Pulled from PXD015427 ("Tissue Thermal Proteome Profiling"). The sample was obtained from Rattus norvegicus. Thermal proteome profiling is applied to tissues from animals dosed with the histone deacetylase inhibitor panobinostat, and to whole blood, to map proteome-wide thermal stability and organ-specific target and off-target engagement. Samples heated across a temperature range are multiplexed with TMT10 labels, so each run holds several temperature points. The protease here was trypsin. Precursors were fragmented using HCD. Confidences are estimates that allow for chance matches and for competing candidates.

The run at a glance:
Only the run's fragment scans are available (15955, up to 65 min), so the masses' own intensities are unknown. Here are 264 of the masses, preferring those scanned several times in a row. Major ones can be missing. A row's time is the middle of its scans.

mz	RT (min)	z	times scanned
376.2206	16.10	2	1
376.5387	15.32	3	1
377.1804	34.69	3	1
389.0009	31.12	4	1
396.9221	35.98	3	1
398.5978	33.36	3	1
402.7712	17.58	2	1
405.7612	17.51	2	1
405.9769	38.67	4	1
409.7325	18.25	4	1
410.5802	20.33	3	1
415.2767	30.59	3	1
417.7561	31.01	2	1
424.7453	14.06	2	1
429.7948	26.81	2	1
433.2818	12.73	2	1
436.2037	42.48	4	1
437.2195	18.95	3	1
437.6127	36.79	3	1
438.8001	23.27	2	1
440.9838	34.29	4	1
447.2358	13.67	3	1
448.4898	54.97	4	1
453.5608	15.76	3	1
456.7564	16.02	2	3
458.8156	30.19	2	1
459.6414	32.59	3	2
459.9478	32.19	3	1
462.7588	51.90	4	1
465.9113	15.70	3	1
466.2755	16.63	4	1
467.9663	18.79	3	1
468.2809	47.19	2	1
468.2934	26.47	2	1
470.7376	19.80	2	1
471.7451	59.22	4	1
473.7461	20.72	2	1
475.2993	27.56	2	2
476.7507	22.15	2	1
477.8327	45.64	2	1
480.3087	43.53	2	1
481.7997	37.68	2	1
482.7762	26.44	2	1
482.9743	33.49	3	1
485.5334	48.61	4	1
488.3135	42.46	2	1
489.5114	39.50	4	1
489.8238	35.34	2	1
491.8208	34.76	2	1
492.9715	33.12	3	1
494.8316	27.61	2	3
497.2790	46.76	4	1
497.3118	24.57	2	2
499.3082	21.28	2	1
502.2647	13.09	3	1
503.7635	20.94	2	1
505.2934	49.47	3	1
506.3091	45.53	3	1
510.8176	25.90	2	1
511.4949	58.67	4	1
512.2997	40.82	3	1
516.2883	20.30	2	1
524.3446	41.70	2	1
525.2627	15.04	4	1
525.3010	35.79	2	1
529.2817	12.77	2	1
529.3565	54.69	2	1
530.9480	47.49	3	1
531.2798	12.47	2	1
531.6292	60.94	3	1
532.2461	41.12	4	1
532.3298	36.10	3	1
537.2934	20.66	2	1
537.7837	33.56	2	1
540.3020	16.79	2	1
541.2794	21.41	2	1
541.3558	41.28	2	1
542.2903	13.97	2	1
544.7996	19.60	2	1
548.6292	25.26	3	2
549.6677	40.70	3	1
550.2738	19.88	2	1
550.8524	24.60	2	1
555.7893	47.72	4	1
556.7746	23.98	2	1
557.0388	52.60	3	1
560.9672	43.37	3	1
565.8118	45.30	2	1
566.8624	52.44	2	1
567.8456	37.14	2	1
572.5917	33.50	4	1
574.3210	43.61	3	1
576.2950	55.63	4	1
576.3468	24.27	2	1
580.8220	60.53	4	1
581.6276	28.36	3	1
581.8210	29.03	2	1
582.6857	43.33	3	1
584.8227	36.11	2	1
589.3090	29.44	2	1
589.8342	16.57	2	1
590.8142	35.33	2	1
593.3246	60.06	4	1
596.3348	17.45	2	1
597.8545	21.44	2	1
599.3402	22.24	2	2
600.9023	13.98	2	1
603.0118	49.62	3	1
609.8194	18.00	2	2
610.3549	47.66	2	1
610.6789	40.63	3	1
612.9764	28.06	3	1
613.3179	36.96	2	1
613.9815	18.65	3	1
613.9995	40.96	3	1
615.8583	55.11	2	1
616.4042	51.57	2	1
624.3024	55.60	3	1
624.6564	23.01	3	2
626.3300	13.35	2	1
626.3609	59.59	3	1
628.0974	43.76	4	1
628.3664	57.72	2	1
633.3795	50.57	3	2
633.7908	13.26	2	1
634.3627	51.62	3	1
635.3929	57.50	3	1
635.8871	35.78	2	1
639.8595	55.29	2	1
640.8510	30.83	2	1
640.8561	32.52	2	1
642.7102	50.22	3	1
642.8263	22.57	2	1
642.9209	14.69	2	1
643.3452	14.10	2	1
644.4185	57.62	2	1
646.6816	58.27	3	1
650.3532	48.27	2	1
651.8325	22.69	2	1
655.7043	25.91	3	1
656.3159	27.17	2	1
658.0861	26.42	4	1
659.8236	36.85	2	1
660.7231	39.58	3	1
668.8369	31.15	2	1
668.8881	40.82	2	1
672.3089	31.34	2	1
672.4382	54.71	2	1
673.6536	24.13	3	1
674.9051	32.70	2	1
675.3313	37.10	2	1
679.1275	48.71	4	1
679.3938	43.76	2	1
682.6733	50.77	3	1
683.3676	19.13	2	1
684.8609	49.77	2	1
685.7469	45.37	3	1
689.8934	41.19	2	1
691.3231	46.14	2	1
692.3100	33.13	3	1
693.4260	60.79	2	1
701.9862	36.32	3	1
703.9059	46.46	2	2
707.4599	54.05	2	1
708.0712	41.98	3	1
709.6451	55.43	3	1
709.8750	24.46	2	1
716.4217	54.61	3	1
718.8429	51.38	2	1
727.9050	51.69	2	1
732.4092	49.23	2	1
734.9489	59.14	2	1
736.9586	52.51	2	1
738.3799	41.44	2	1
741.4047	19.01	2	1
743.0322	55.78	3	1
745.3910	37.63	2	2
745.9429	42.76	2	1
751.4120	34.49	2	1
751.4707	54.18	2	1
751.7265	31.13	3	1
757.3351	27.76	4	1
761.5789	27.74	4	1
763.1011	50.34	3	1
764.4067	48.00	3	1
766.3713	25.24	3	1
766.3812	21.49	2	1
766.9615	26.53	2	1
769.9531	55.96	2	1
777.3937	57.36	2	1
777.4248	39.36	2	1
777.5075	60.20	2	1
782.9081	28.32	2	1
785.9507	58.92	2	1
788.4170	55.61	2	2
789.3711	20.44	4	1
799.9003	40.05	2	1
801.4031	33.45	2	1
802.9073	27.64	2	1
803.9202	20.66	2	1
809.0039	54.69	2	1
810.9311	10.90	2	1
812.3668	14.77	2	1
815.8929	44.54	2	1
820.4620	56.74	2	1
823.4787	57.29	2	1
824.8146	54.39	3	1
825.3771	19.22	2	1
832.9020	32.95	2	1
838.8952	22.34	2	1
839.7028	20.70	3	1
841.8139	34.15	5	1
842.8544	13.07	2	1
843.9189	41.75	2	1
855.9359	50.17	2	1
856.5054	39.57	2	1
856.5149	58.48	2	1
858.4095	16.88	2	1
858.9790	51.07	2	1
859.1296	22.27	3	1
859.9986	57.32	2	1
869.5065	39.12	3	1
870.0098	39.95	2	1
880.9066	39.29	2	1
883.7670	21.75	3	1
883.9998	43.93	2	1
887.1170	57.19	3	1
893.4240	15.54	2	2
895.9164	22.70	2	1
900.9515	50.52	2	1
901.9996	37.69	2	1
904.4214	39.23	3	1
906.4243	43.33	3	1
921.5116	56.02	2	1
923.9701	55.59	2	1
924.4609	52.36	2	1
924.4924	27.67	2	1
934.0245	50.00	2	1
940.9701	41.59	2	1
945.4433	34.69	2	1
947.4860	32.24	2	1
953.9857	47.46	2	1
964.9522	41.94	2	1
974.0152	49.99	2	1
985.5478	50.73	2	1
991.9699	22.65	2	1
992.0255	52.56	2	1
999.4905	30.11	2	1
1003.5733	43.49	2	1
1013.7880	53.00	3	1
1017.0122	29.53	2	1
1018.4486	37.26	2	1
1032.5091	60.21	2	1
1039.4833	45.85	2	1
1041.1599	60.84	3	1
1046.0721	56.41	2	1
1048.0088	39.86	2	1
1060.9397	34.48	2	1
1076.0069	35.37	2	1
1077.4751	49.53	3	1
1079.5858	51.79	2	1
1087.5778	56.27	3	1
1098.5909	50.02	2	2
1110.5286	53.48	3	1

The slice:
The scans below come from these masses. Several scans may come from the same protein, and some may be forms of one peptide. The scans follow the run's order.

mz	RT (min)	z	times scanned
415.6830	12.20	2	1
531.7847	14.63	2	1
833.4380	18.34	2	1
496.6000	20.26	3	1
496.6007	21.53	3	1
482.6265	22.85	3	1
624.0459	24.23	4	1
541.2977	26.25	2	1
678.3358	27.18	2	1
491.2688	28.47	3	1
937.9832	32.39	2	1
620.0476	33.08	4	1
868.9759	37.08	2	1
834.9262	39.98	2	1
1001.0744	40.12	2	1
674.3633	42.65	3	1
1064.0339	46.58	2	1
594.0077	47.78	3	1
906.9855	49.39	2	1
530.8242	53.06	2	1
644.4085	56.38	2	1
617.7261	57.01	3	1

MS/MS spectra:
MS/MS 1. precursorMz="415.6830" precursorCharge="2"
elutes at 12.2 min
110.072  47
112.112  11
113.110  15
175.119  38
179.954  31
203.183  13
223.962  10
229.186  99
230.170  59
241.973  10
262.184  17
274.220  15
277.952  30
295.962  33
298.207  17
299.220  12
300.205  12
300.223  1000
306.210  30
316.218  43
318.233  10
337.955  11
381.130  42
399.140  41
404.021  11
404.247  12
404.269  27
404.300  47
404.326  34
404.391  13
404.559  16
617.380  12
Best candidate: unknown

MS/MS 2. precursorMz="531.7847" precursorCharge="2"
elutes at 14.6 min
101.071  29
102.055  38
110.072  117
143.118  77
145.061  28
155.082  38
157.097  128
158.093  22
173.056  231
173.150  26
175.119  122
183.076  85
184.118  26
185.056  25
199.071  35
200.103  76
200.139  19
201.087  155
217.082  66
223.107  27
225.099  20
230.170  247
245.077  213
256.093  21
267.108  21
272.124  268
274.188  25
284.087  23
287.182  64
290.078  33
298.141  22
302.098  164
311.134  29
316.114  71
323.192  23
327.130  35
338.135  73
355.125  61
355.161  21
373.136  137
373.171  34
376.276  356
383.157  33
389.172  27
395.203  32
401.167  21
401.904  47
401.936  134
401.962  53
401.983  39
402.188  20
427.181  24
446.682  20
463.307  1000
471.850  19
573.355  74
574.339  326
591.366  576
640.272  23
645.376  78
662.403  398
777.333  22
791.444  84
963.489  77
Best candidate: (ac)-GATEAGGTK(tmt) (prob. 40%)
Fragment matches: 102.055 = imm E | 230.170 = whole tag | 272.124 = b3 | 287.182 = y4-H2O++ | 323.192 = y5-NH3++ | 373.171 = a4 | 376.276 = y1 | 383.157 = b4-H2O | 401.167 = b4 | 573.355 = y4-H2O | 574.339 = y4-NH3 | 591.366 = y4 | 645.376 = y5-NH3 | 662.403 = y5 | 791.444 = y6

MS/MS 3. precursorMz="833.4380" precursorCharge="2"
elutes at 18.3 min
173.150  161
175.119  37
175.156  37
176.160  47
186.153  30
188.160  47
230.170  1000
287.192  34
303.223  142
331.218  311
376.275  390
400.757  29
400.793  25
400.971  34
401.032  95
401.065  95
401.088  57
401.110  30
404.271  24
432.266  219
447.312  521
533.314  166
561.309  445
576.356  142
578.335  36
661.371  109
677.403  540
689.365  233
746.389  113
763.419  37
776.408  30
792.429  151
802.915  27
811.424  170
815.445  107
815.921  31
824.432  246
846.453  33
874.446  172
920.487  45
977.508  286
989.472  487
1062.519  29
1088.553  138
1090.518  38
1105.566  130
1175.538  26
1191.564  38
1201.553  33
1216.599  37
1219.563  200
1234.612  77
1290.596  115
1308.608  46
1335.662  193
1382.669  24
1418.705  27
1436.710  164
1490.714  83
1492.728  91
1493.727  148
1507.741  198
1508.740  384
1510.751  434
Best candidate: (tmt)-TTEQGQDTEAK(tmt) (prob. 99%)
Fragment matches: 230.170 = whole tag | 303.223 = a1 | 331.218 = b1 | 376.275 = y1 | 404.271 = a2 | 432.266 = b2 | 447.312 = y2 | 533.314 = a3 | 561.309 = b3 | 576.356 = y3 | 661.371 = a4 | 677.403 = y4 | 689.365 = b4 | 746.389 = b5 | 792.429 = y5 | 824.432 = precursor-H2O++ | 846.453 = a6 | 874.446 = b6 | 920.487 = y6 | 977.508 = y7 | 989.472 = b7 | 1062.519 = a8 | 1090.518 = b8 | 1105.566 = y8 | 1191.564 = a9 | 1201.553 = b9-H2O | 1216.599 = y9-H2O | 1219.563 = b9 | 1234.612 = y9 | 1290.596 = b10 | 1335.662 = y10

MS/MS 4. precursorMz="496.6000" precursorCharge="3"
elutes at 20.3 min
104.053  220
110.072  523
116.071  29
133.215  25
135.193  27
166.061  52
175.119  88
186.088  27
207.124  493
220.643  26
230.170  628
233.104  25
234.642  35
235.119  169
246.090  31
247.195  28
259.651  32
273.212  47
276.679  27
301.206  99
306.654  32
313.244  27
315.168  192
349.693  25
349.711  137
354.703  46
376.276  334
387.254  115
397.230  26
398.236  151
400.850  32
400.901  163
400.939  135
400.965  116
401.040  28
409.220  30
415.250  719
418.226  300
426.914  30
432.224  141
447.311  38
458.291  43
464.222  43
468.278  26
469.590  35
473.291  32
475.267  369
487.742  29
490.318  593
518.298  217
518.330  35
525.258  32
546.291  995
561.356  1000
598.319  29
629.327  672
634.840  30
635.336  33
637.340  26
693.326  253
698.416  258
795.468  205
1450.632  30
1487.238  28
Best candidate: (tmt)-ANMM(ox)PHANK(tmt) (prob. 99%)
Fragment matches: 104.053 = imm M | 110.072 = imm H | 186.088 = int(AN) | 207.124 = int(PH-CO) | 230.170 = whole tag | 235.119 = int(PH) | 246.090 = int(NM) | 273.212 = a1 | 301.206 = b1 | 349.711 = y4++ | 376.276 = y1 | 387.254 = a2 | 398.236 = y5++ | 415.250 = b2 | 464.222 = b6++ | 473.291 = y2-NH3 | 475.267 = precursor-CH4SO+++ | 490.318 = y2 | 518.298 = a3 | 546.291 = b3 | 561.356 = y3 | 629.327 = b4-CH4SO | 693.326 = b4 | 698.416 = y4 | 795.468 = y5

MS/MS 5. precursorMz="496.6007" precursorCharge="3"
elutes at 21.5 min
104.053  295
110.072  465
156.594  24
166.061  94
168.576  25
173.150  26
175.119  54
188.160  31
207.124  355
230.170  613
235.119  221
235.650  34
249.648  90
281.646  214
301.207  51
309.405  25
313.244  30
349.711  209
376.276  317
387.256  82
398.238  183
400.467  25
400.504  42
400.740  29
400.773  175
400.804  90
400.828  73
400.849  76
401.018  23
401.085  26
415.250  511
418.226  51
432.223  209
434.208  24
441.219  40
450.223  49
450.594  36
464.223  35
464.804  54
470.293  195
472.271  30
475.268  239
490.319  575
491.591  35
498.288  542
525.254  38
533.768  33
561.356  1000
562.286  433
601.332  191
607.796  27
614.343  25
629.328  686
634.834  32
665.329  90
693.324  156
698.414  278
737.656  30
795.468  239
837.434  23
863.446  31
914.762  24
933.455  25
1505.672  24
Same precursor as scan 4. A modification may sit on another residue here, which would move the fragments between the two sites. The peaks in common include that scan's b6++, y1, y2, y3, y4, y4++, y5 and y5++.
Best candidate: (tmt)-ANM(ox)MPHANK(tmt) (prob. 99%)
Fragment matches: 104.053 = imm M | 110.072 = imm H | 207.124 = int(PH-CO) | 230.170 = whole tag | 235.119 = int(PH) | 301.207 = b1 | 349.711 = y4++ | 376.276 = y1 | 387.256 = a2 | 398.238 = y5++ | 415.250 = b2 | 464.223 = b6++ | 475.268 = precursor-CH4SO+++ | 490.319 = y2 | 498.288 = b3-CH4SO | 561.356 = y3 | 562.286 = b3 | 629.328 = b4-CH4SO | 665.329 = a4 | 693.324 = b4 | 698.414 = y4 | 795.468 = y5

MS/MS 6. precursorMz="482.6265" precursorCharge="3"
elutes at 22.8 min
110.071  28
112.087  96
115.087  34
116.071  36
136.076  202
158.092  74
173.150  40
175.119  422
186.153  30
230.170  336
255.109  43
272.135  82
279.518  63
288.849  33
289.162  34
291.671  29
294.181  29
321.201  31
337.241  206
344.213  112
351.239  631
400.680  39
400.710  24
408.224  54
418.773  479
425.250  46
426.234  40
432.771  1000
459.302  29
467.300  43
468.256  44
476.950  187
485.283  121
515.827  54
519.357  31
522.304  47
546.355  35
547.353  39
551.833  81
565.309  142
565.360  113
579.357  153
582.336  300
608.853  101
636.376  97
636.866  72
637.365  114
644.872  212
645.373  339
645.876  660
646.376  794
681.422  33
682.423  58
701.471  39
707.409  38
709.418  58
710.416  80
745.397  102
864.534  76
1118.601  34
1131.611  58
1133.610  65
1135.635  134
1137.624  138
Best candidate: (tmt)-NK(tmt)YPPVNR (prob. 99%)
Fragment matches: 112.087 = imm R-NH3 | 136.076 = imm Y | 158.092 = y1-NH3 | 175.119 = y1 | 230.170 = whole tag | 272.135 = y2-NH3 | 289.162 = y2 | 291.671 = y5++ | 294.181 = int(PPV) | 344.213 = b1 | 351.239 = b2++ | 408.224 = int(PPVN) | 432.771 = b3++ | 468.256 = y4-NH3 | 476.950 = precursor-NH3+++ | 485.283 = y4 | 551.833 = y7++ | 565.309 = y5-NH3 | 579.357 = b6++ | 582.336 = y5 | 636.376 = b7++ | 701.471 = b2 | 745.397 = y6 | 864.534 = b3

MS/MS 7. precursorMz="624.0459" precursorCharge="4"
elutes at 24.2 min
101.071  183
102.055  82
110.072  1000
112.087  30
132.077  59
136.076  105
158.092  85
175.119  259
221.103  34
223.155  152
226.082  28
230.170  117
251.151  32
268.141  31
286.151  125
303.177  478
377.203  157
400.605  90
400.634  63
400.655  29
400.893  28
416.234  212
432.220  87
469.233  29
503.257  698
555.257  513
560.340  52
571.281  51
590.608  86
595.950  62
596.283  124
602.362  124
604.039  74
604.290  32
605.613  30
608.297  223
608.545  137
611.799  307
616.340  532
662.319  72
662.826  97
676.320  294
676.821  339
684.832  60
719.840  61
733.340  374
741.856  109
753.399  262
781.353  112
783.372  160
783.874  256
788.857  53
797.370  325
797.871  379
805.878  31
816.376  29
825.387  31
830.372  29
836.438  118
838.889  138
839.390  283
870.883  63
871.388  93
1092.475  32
Best candidate: (tmt)-ADSYDRGDLENQM(ox)HIAEQR (prob. 99%)
Fragment matches: 101.071 = imm Q | 102.055 = imm E | 110.072 = imm H | 112.087 = imm R-NH3 | 136.076 = imm Y | 158.092 = y1-NH3 | 175.119 = y1 | 223.155 = int(HI-CO) | 230.170 = whole tag | 251.151 = int(HI) | 286.151 = y2-NH3 | 303.177 = y2 | 377.203 = y6++ | 416.234 = b2 | 432.220 = y3 | 469.233 = b6++ | 555.257 = b8++ | 611.799 = b9++ | 616.340 = y5 | 676.320 = b10++ | 676.821 = b10++ 13C | 733.340 = b11++ | 753.399 = y6 | 781.353 = b5 | 788.857 = b12-NH3++ | 797.370 = b12++ | 797.871 = b12++ 13C | 836.438 = y7-CH4SO | 870.883 = b13++ | 871.388 = b13++ 13C | 1092.475 = b8-NH3

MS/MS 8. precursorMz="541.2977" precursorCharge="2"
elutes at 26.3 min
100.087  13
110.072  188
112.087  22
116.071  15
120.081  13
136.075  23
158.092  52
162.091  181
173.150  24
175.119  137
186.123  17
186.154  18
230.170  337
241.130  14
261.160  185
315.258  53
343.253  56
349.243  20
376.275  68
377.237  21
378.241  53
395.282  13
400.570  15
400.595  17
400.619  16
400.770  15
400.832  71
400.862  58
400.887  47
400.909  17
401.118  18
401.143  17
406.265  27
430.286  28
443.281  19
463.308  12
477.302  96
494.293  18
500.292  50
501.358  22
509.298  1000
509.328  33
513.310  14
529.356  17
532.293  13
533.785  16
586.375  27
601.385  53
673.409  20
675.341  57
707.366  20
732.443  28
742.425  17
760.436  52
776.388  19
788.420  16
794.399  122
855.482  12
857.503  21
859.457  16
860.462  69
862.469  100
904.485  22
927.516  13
Best candidate: (tmt)-LSVGSSM(ox)R (prob. 90%)
Fragment matches: 112.087 = imm R-NH3 | 158.092 = y1-NH3 | 175.119 = y1 | 230.170 = whole tag | 315.258 = a1 | 343.253 = b1 | 430.286 = b2 | 501.358 = a3 | 509.298 = precursor-CH4SO++ | 529.356 = b3 | 532.293 = precursor-H2O++ | 586.375 = b4 | 673.409 = b5 | 675.341 = y7-CH4SO | 732.443 = a6 | 742.425 = b6-H2O | 760.436 = b6

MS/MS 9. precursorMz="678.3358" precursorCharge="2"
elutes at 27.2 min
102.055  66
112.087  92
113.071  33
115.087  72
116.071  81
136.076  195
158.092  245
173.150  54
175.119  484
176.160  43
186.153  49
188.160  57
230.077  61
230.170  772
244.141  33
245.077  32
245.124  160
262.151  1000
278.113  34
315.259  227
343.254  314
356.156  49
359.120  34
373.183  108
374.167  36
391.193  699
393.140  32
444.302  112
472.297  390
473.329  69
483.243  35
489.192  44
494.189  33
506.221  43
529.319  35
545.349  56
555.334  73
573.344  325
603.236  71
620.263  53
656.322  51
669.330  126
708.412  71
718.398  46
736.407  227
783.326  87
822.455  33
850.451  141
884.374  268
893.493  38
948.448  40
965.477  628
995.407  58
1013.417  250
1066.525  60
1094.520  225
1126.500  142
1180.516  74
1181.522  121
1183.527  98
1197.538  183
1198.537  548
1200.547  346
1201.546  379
Best candidate: (tmt)-LETYNDESR (prob. 99%)
Fragment matches: 102.055 = imm E | 112.087 = imm R-NH3 | 136.076 = imm Y | 158.092 = y1-NH3 | 175.119 = y1 | 230.077 = int(ND) | 230.170 = whole tag | 244.141 = y2-H2O | 245.077 = int(DE) | 245.124 = y2-NH3 | 262.151 = y2 | 278.113 = int(YN) | 315.259 = a1 | 343.254 = b1 | 359.120 = int(NDE) | 373.183 = y3-H2O | 374.167 = y3-NH3 | 391.193 = y3 | 393.140 = int(YND) | 444.302 = a2 | 472.297 = b2 | 489.192 = y4-NH3 | 494.189 = int(TYND) | 506.221 = y4 | 545.349 = a3 | 555.334 = b3-H2O | 573.344 = b3 | 603.236 = y5-NH3 | 620.263 = y5 | 669.330 = precursor-H2O++ | 708.412 = a4 | 718.398 = b4-H2O | 736.407 = b4 | 783.326 = y6 | 822.455 = a5 | 850.451 = b5 | 884.374 = y7 | 948.448 = b6-NH3 | 965.477 = b6 | 995.407 = y8-H2O | 1013.417 = y8 | 1066.525 = a7 | 1094.520 = b7

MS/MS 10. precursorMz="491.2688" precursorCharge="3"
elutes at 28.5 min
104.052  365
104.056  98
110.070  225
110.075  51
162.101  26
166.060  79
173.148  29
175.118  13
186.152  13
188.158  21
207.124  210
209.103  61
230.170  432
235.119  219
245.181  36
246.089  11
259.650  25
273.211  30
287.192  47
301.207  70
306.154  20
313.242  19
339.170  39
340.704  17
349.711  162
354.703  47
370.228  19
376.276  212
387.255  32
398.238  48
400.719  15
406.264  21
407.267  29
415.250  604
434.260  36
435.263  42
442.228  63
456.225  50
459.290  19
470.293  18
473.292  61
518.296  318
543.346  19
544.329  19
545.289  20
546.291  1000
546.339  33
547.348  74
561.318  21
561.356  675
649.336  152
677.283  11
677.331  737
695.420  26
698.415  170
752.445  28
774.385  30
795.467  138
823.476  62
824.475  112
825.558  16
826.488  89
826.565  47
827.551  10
Compared with scan 4, the neutral mass is about 15.99 Da lighter. The peaks in common include scan 4's b2, b3, y1, y3, y4, y4++, y5 and y5++. Moved by the same mass, divided by the ion's charge: that scan's b4 to 677.331, b6++ to 456.225.
Best candidate: (tmt)-ANMMPHANK(tmt) (prob. 99%)
Fragment matches: 104.052 = imm M | 110.070 = imm H | 207.124 = int(PH-CO) | 209.103 = int(HA) | 230.170 = whole tag | 235.119 = int(PH) | 246.089 = int(NM) | 273.211 = a1 | 301.207 = b1 | 306.154 = int(PHA) | 349.711 = y4++ | 376.276 = y1 | 387.255 = a2 | 398.238 = y5++ | 415.250 = b2 | 456.225 = b6++ | 473.292 = y2-NH3 | 518.296 = a3 | 543.346 = y3-H2O | 544.329 = y3-NH3 | 546.291 = b3 | 561.356 = y3 | 649.336 = a4 | 677.331 = b4 | 698.415 = y4 | 774.385 = b5 | 795.467 = y5

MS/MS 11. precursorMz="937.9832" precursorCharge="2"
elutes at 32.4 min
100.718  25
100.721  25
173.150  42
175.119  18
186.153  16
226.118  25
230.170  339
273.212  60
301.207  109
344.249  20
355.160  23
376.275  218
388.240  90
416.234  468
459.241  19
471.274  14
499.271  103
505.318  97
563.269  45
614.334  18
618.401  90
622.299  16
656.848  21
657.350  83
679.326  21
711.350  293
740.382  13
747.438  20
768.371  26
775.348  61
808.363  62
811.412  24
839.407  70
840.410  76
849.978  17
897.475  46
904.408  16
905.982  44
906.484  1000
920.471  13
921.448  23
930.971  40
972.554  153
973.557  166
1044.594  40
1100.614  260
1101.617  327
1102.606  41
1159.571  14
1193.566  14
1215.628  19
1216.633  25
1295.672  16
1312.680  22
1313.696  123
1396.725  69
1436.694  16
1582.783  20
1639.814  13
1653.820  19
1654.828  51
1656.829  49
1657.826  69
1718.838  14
Best candidate: (tmt)-ADM(ox)PN(deam)GAPQELEK(tmt) (prob. 99%)
Fragment matches: 226.118 = int(GAP) | 230.170 = whole tag | 273.212 = a1 | 301.207 = b1 | 355.160 = int(PQE) | 376.275 = y1 | 388.240 = a2 | 416.234 = b2 | 499.271 = b3-CH4SO | 505.318 = y2 | 563.269 = b3 | 618.401 = y3 | 656.848 = y10++ | 711.350 = b5-CH4SO | 747.438 = y4 | 768.371 = b6-CH4SO | 775.348 = b5 | 839.407 = b7-CH4SO | 905.982 = precursor-CH4SO++ | 972.554 = y6 | 973.557 = y6 13C | 1100.614 = y8 | 1101.617 = y8 13C | 1193.566 = b10-CH4SO | 1215.628 = y9 | 1216.633 = y9 13C | 1295.672 = y10-NH3 | 1312.680 = y10

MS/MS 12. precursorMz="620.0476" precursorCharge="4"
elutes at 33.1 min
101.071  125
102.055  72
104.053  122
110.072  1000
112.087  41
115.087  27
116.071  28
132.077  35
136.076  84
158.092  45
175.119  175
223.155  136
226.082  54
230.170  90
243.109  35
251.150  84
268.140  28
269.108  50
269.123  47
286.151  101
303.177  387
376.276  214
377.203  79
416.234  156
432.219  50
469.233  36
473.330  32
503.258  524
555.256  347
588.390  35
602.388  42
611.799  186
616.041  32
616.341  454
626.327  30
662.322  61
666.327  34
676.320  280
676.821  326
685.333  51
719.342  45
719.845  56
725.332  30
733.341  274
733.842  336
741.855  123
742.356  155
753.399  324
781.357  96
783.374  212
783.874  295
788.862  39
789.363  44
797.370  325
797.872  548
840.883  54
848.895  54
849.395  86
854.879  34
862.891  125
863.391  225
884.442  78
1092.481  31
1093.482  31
Against scan 7, the neutral mass is about 15.99 Da lighter. The peaks in common include that scan's b11++, b12++, y1, y2, y3, y5, y6 and y6++. Moved by the same mass, divided by the ion's charge: that scan's b13++ to 862.891.
Best candidate: (tmt)-ADSYDRGDLENQMHIAEQR (prob. 99%)
Fragment matches: 101.071 = imm Q | 102.055 = imm E | 104.053 = imm M | 110.072 = imm H | 112.087 = imm R-NH3 | 136.076 = imm Y | 158.092 = y1-NH3 | 175.119 = y1 | 223.155 = int(HI-CO) | 230.170 = whole tag | 243.109 = int(NQ) | 251.150 = int(HI) | 269.108 = int(MH) | 286.151 = y2-NH3 | 303.177 = y2 | 377.203 = y6++ | 416.234 = b2 | 432.219 = y3 | 469.233 = b6++ | 555.256 = b8++ | 611.799 = b9++ | 616.341 = y5 | 666.327 = b4 | 676.320 = b10++ | 676.821 = b10++ 13C | 733.341 = b11++ | 733.842 = y12-NH3++ | 742.356 = y12++ | 753.399 = y6 | 781.357 = b5 | 788.862 = b12-NH3++ | 789.363 = b12-NH3++ 13C | 797.370 = b12++ | 797.872 = b12++ 13C | 862.891 = b13++ | 863.391 = b13++ 13C | 884.442 = y7 | 1092.481 = b8-NH3 | 1093.482 = b8-NH3 13C

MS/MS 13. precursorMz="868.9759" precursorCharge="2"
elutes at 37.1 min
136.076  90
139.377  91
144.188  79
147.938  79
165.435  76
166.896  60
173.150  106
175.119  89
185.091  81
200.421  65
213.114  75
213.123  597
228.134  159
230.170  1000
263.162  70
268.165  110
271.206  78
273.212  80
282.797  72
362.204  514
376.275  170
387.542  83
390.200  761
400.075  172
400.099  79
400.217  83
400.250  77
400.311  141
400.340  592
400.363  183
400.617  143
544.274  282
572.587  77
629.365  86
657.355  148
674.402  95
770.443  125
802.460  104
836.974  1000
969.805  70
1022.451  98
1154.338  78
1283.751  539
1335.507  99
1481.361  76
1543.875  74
Best candidate: unknown

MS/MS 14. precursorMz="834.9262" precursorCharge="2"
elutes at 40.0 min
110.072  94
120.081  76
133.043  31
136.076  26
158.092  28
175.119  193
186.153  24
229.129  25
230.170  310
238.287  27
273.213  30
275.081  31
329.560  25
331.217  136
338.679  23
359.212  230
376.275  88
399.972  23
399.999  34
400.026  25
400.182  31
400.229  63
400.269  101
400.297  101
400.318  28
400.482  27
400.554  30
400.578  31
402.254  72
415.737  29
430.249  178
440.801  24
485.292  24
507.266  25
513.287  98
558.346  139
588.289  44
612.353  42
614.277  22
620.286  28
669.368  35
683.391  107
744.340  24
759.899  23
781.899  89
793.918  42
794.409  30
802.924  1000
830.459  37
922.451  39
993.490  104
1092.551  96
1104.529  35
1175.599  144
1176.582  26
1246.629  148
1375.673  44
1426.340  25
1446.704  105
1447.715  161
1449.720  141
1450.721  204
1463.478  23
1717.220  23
Best candidate: (tmt)-EAM(ox)VAFC(cam)NAAIAR (prob. 99%)
Fragment matches: 120.081 = imm F | 133.043 = imm C(cam) | 158.092 = y1-NH3 | 175.119 = y1 | 229.129 = y2-NH3 | 230.170 = whole tag | 331.217 = a1 | 359.212 = b1 | 402.254 = a2 | 430.249 = b2 | 513.287 = b3-CH4SO | 612.353 = b4-CH4SO | 683.391 = b5-CH4SO | 802.924 = precursor-CH4SO++ | 830.459 = b6-CH4SO | 922.451 = y8 | 993.490 = y9 | 1092.551 = y10 | 1104.529 = b8-CH4SO | 1175.599 = y11-CH4SO | 1246.629 = y12-CH4SO

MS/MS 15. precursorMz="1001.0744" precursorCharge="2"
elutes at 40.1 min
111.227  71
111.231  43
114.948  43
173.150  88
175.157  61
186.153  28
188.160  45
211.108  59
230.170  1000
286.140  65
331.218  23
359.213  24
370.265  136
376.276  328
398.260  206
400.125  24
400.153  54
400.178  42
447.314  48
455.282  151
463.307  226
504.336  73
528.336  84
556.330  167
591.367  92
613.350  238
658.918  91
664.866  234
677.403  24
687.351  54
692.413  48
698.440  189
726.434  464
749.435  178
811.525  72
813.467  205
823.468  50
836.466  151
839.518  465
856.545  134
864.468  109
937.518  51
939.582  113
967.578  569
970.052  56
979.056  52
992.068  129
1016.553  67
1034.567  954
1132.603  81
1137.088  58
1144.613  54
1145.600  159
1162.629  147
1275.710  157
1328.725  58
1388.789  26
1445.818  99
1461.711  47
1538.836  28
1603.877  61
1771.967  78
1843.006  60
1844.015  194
Best candidate: (tmt)-PAGTGLLQPTSGTQSK(tmt) (prob. 99%)
Fragment matches: 230.170 = whole tag | 286.140 = int(PTS) | 370.265 = a2 | 376.276 = y1 | 398.260 = b2 | 455.282 = b3 | 463.307 = y2 | 528.336 = a4 | 556.330 = b4 | 591.367 = y3 | 613.350 = b5 | 692.413 = y4 | 698.440 = a6 | 726.434 = b6 | 749.435 = y5 | 811.525 = a7 | 836.466 = y6 | 839.518 = b7 | 937.518 = y7 | 939.582 = a8 | 967.578 = b8 | 992.068 = precursor-H2O++ | 1016.553 = y8-H2O | 1034.567 = y8 | 1144.613 = y9-H2O | 1145.600 = y9-NH3 | 1162.629 = y9 | 1275.710 = y10 | 1388.789 = y11 | 1445.818 = y12 | 1538.836 = b14 | 1603.877 = y14

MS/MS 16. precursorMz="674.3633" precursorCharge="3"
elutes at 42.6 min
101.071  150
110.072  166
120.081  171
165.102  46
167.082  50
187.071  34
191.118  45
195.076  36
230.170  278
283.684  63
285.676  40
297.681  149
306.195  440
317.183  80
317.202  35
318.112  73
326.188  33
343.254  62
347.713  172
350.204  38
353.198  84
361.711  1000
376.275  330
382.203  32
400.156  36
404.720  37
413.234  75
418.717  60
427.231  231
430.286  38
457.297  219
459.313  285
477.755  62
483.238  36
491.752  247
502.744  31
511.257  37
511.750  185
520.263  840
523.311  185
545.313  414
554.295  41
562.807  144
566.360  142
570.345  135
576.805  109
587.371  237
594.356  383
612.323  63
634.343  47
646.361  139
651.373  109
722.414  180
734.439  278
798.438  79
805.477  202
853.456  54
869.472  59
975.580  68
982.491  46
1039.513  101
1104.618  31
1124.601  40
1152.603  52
Best candidate: (tmt)-LNHQMEGLAFQM(ox)K(tmt) (prob. 99%)
Fragment matches: 101.071 = imm Q | 110.072 = imm H | 120.081 = imm F | 187.071 = int(EG) | 230.170 = whole tag | 297.681 = b3++ | 318.112 = int(MEG) | 326.188 = y3++ | 343.254 = b1 | 353.198 = b4-NH3++ | 361.711 = b4++ | 376.275 = y1 | 418.717 = b5-NH3++ | 427.231 = b5++ | 457.297 = b2 | 459.313 = y2-CH4SO | 483.238 = b6-NH3++ | 491.752 = b6++ | 511.257 = b7-H2O++ | 511.750 = b7-NH3++ | 520.263 = b7++ | 523.311 = y2 | 566.360 = a3 | 576.805 = b8++ | 587.371 = y3-CH4SO | 594.356 = b3 | 612.323 = b9++ | 634.343 = y3-NH3 | 651.373 = y3 | 722.414 = b4 | 734.439 = y4-CH4SO | 798.438 = y4 | 805.477 = y5-CH4SO | 853.456 = b5 | 869.472 = y5 | 975.580 = y7-CH4SO | 982.491 = b6 | 1039.513 = b7 | 1104.618 = y8-CH4SO | 1124.601 = a8 | 1152.603 = b8

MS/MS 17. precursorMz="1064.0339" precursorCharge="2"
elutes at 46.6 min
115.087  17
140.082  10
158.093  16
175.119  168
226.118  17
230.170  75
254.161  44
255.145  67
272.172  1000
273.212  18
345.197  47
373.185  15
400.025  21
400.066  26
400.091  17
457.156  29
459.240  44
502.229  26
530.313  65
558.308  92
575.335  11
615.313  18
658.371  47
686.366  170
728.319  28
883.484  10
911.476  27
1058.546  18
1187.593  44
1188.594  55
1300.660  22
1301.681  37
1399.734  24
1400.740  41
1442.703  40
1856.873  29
Best candidate: (tmt)-DGGVQPQFEIVPEDDPR (prob. 99%)
Fragment matches: 158.093 = y1-NH3 | 175.119 = y1 | 226.118 = int(QP) | 230.170 = whole tag | 254.161 = y2-H2O | 255.145 = y2-NH3 | 272.172 = y2 | 345.197 = b1 | 373.185 = int(PQF) | 457.156 = int(PEDD) | 459.240 = b3 | 502.229 = y4 | 530.313 = a4 | 558.308 = b4 | 615.313 = int(PQFEI) | 658.371 = a5 | 686.366 = b5 | 728.319 = y6 | 883.484 = a7 | 911.476 = b7 | 1058.546 = b8 | 1187.593 = b9 | 1188.594 = b9 13C | 1399.734 = b11 | 1400.740 = b11 13C

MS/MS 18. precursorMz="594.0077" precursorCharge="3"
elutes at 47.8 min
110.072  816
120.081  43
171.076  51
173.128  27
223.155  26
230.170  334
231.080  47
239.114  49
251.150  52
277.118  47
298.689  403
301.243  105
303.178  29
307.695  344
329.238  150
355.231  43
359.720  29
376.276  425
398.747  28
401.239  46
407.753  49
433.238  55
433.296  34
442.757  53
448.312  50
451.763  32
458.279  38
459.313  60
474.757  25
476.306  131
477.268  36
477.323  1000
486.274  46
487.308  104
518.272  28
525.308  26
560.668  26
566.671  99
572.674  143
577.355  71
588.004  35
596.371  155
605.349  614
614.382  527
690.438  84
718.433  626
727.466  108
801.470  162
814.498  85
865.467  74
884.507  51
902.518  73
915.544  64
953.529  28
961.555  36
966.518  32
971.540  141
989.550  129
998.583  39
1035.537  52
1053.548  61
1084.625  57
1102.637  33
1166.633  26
Best candidate: (tmt)-VFELM(ox)TSLHTK(tmt) (prob. 99%)
Fragment matches: 110.072 = imm H | 120.081 = imm F | 223.155 = int(LH-CO) | 230.170 = whole tag | 239.114 = int(HT) | 251.150 = int(LH) | 277.118 = int(FE) | 298.689 = y3-H2O++ | 301.243 = a1 | 307.695 = y3++ | 329.238 = b1 | 355.231 = y4-H2O++ | 376.276 = y1 | 398.747 = y5-H2O++ | 407.753 = y5++ | 448.312 = a2 | 458.279 = y6++ | 459.313 = y2-H2O | 476.306 = b2 | 477.323 = y2 | 572.674 = precursor-CH4SO+++ | 577.355 = a3 | 588.004 = precursor-H2O+++ | 596.371 = y3-H2O | 605.349 = b3 | 614.382 = y3 | 690.438 = a4 | 718.433 = b4 | 727.466 = y4 | 801.470 = b5-CH4SO | 814.498 = y5 | 865.467 = b5 | 902.518 = b6-CH4SO | 915.544 = y6 | 966.518 = b6 | 989.550 = b7-CH4SO | 998.583 = y7-CH4SO | 1035.537 = b7-H2O | 1053.548 = b7 | 1102.637 = b8-CH4SO | 1166.633 = b8

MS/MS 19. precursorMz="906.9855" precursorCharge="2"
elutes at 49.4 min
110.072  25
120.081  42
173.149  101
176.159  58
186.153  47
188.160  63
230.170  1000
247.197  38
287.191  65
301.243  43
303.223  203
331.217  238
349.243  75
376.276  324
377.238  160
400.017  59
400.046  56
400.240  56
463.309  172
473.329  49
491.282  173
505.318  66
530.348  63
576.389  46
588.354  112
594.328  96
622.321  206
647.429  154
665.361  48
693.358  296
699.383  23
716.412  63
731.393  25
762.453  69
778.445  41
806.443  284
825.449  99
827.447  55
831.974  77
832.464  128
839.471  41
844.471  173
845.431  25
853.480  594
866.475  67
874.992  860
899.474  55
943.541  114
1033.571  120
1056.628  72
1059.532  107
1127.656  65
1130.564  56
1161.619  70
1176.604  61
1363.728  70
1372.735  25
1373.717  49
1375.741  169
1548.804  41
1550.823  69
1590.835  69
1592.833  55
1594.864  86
Best candidate: (tmt)-FNMALVQQM(ox)EK(tmt) (prob. 90%)
Fragment matches: 120.081 = imm F | 230.170 = whole tag | 349.243 = a1 | 376.276 = y1 | 377.238 = b1 | 491.282 = b2 | 505.318 = y2 | 588.354 = y3-CH4SO | 594.328 = a3 | 622.321 = b3 | 665.361 = a4 | 693.358 = b4 | 716.412 = y4-CH4SO | 778.445 = a5 | 806.443 = b5 | 844.471 = y5-CH4SO | 874.992 = precursor-CH4SO++ | 943.541 = y6-CH4SO | 1033.571 = b7 | 1056.628 = y7-CH4SO | 1127.656 = y8-CH4SO | 1161.619 = b8 | 1372.735 = y10-CH4SO

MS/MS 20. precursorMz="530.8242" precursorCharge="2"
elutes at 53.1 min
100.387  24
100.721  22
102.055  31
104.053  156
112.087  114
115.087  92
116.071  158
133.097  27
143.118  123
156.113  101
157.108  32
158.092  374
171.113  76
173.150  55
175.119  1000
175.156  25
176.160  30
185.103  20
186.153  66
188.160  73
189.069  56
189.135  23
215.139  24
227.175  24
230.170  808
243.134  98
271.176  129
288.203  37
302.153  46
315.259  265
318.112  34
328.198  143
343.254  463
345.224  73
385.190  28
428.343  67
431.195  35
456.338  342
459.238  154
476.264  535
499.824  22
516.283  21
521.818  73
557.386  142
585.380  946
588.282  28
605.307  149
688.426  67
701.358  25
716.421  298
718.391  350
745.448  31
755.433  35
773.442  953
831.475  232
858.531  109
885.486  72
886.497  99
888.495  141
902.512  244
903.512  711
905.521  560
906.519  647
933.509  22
Best candidate: (tmt)-LLEMGLR (prob. 99%)
Fragment matches: 102.055 = imm E | 104.053 = imm M | 112.087 = imm R-NH3 | 143.118 = int(GL-CO) | 157.108 = y1-H2O | 158.092 = y1-NH3 | 171.113 = int(GL) | 175.119 = y1 | 189.069 = int(MG) | 215.139 = int(LE-CO) | 230.170 = whole tag | 243.134 = int(LE) | 271.176 = y2-NH3 | 288.203 = y2 | 302.153 = int(MGL) | 315.259 = a1 | 318.112 = int(EMG) | 328.198 = y3-NH3 | 343.254 = b1 | 345.224 = y3 | 428.343 = a2 | 431.195 = int(LEMG) | 456.338 = b2 | 459.238 = y4-NH3 | 476.264 = y4 | 521.818 = precursor-H2O++ | 557.386 = a3 | 585.380 = b3 | 588.282 = y5-NH3 | 605.307 = y5 | 688.426 = a4 | 701.358 = y6-NH3 | 716.421 = b4 | 718.391 = y6 | 745.448 = a5 | 755.433 = b5-H2O | 773.442 = b5

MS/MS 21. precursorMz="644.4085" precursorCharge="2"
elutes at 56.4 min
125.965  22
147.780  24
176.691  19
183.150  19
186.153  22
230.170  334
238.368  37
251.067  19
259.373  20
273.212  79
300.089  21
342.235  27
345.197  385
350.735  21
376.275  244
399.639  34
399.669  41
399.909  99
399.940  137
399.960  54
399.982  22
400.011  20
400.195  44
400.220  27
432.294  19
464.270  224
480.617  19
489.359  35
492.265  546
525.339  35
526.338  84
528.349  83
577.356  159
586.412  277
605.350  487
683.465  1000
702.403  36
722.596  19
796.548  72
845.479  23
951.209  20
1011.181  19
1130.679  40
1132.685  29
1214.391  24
Best candidate: (tmt)-DFLPPLK(tmt) (prob. 99%)
Fragment matches: 230.170 = whole tag | 342.235 = y4++ | 345.197 = b1 | 376.275 = y1 | 464.270 = a2 | 489.359 = y2 | 492.265 = b2 | 577.356 = a3 | 586.412 = y3 | 605.350 = b3 | 683.465 = y4 | 702.403 = b4 | 796.548 = y5

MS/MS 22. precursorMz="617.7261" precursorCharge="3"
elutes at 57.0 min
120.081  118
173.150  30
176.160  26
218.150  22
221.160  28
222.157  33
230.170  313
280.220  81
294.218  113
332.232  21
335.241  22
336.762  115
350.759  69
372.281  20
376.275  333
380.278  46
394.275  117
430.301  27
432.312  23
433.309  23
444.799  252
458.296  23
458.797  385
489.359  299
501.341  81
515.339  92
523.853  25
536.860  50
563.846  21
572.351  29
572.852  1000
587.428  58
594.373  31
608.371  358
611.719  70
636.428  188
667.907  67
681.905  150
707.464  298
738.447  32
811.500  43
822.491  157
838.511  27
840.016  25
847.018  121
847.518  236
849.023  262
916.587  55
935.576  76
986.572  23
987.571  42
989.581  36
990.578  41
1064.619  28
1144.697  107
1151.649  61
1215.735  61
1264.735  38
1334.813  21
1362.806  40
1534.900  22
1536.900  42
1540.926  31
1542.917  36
Best candidate: (tmt)-K(tmt)ISELDAFLK(tmt) (prob. 99%)
Fragment matches: 120.081 = imm F | 230.170 = whole tag | 294.218 = b1++ | 350.759 = b2++ | 376.275 = y1 | 394.275 = b3++ | 458.797 = b4++ | 489.359 = y2 | 515.339 = b5++ | 563.846 = b6-H2O++ | 572.852 = b6++ | 587.428 = b1 | 608.371 = b7++ | 611.719 = precursor-H2O+++ | 636.428 = y3 | 681.905 = b8++ | 707.464 = y4 | 738.447 = b9++ | 822.491 = y5 | 916.587 = b4 | 935.576 = y6 | 1064.619 = y7 | 1144.697 = b6 | 1151.649 = y8 | 1215.735 = b7 | 1264.735 = y9 | 1334.813 = a8 | 1362.806 = b8

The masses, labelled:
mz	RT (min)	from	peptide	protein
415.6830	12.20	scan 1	unknown	-
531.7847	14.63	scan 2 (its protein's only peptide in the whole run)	(ac)-GATEAGGTK(tmt) (only a guess)	Dnajc6, if the peptide is right (rests on one peptide)
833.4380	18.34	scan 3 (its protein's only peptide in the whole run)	(tmt)-TTEQGQDTEAK(tmt)	Rin3 (rests on one peptide)
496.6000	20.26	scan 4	(tmt)-ANMM(ox)PHANK(tmt)	Apoa4
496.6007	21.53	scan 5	(tmt)-ANM(ox)MPHANK(tmt)	Apoa4
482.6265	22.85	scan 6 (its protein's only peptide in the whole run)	(tmt)-NK(tmt)YPPVNR	Zbtb8os (rests on one peptide)
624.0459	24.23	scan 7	(tmt)-ADSYDRGDLENQM(ox)HIAEQR	Arih2
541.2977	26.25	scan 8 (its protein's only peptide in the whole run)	(tmt)-LSVGSSM(ox)R	Slc43a2 (rests on one peptide)
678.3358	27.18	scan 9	(tmt)-LETYNDESR	Rpa1
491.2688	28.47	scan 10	(tmt)-ANMMPHANK(tmt)	Apoa4
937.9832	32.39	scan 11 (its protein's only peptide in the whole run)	(tmt)-ADM(ox)PN(deam)GAPQELEK(tmt)	Ikzf3 (rests on one peptide)
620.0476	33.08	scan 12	(tmt)-ADSYDRGDLENQMHIAEQR	Arih2
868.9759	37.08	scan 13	unknown	-
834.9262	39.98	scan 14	(tmt)-EAM(ox)VAFC(cam)NAAIAR	Golga2
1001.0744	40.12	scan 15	(tmt)-PAGTGLLQPTSGTQSK(tmt)	Rpa1
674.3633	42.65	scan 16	(tmt)-LNHQMEGLAFQM(ox)K(tmt)	Apoa4
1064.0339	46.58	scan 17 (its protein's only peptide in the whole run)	(tmt)-DGGVQPQFEIVPEDDPR	Tbrg1 (rests on one peptide)
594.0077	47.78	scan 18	(tmt)-VFELM(ox)TSLHTK(tmt)	Psme1
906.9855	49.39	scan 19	(tmt)-FNMALVQQM(ox)EK(tmt)	Apoa4
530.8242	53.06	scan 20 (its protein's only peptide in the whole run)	(tmt)-LLEMGLR	Naprt (rests on one peptide)
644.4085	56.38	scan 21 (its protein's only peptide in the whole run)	(tmt)-DFLPPLK(tmt)	Zfp26 (rests on one peptide)
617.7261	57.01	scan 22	(tmt)-K(tmt)ISELDAFLK(tmt)	Psme1

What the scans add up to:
- Scans 4, 5, 10, 16 and 19: 3 peptides of Apolipoprotein A-IV (Apoa4, P02651). These scans cover residues 111-119, 234-246 and 314-324 of its 391 residues.
- Scans 9 and 15: 2 peptides of Replication protein A subunit (Rpa1, Q7TP21). These scans cover residues 155-170 and 644-652 of its 680 residues.
- Scans 18 and 22: 2 peptides of Proteasome activator complex subunit 1 (Psme1, Q63797). These scans cover residues 36-45 and 156-166 of its 249 residues.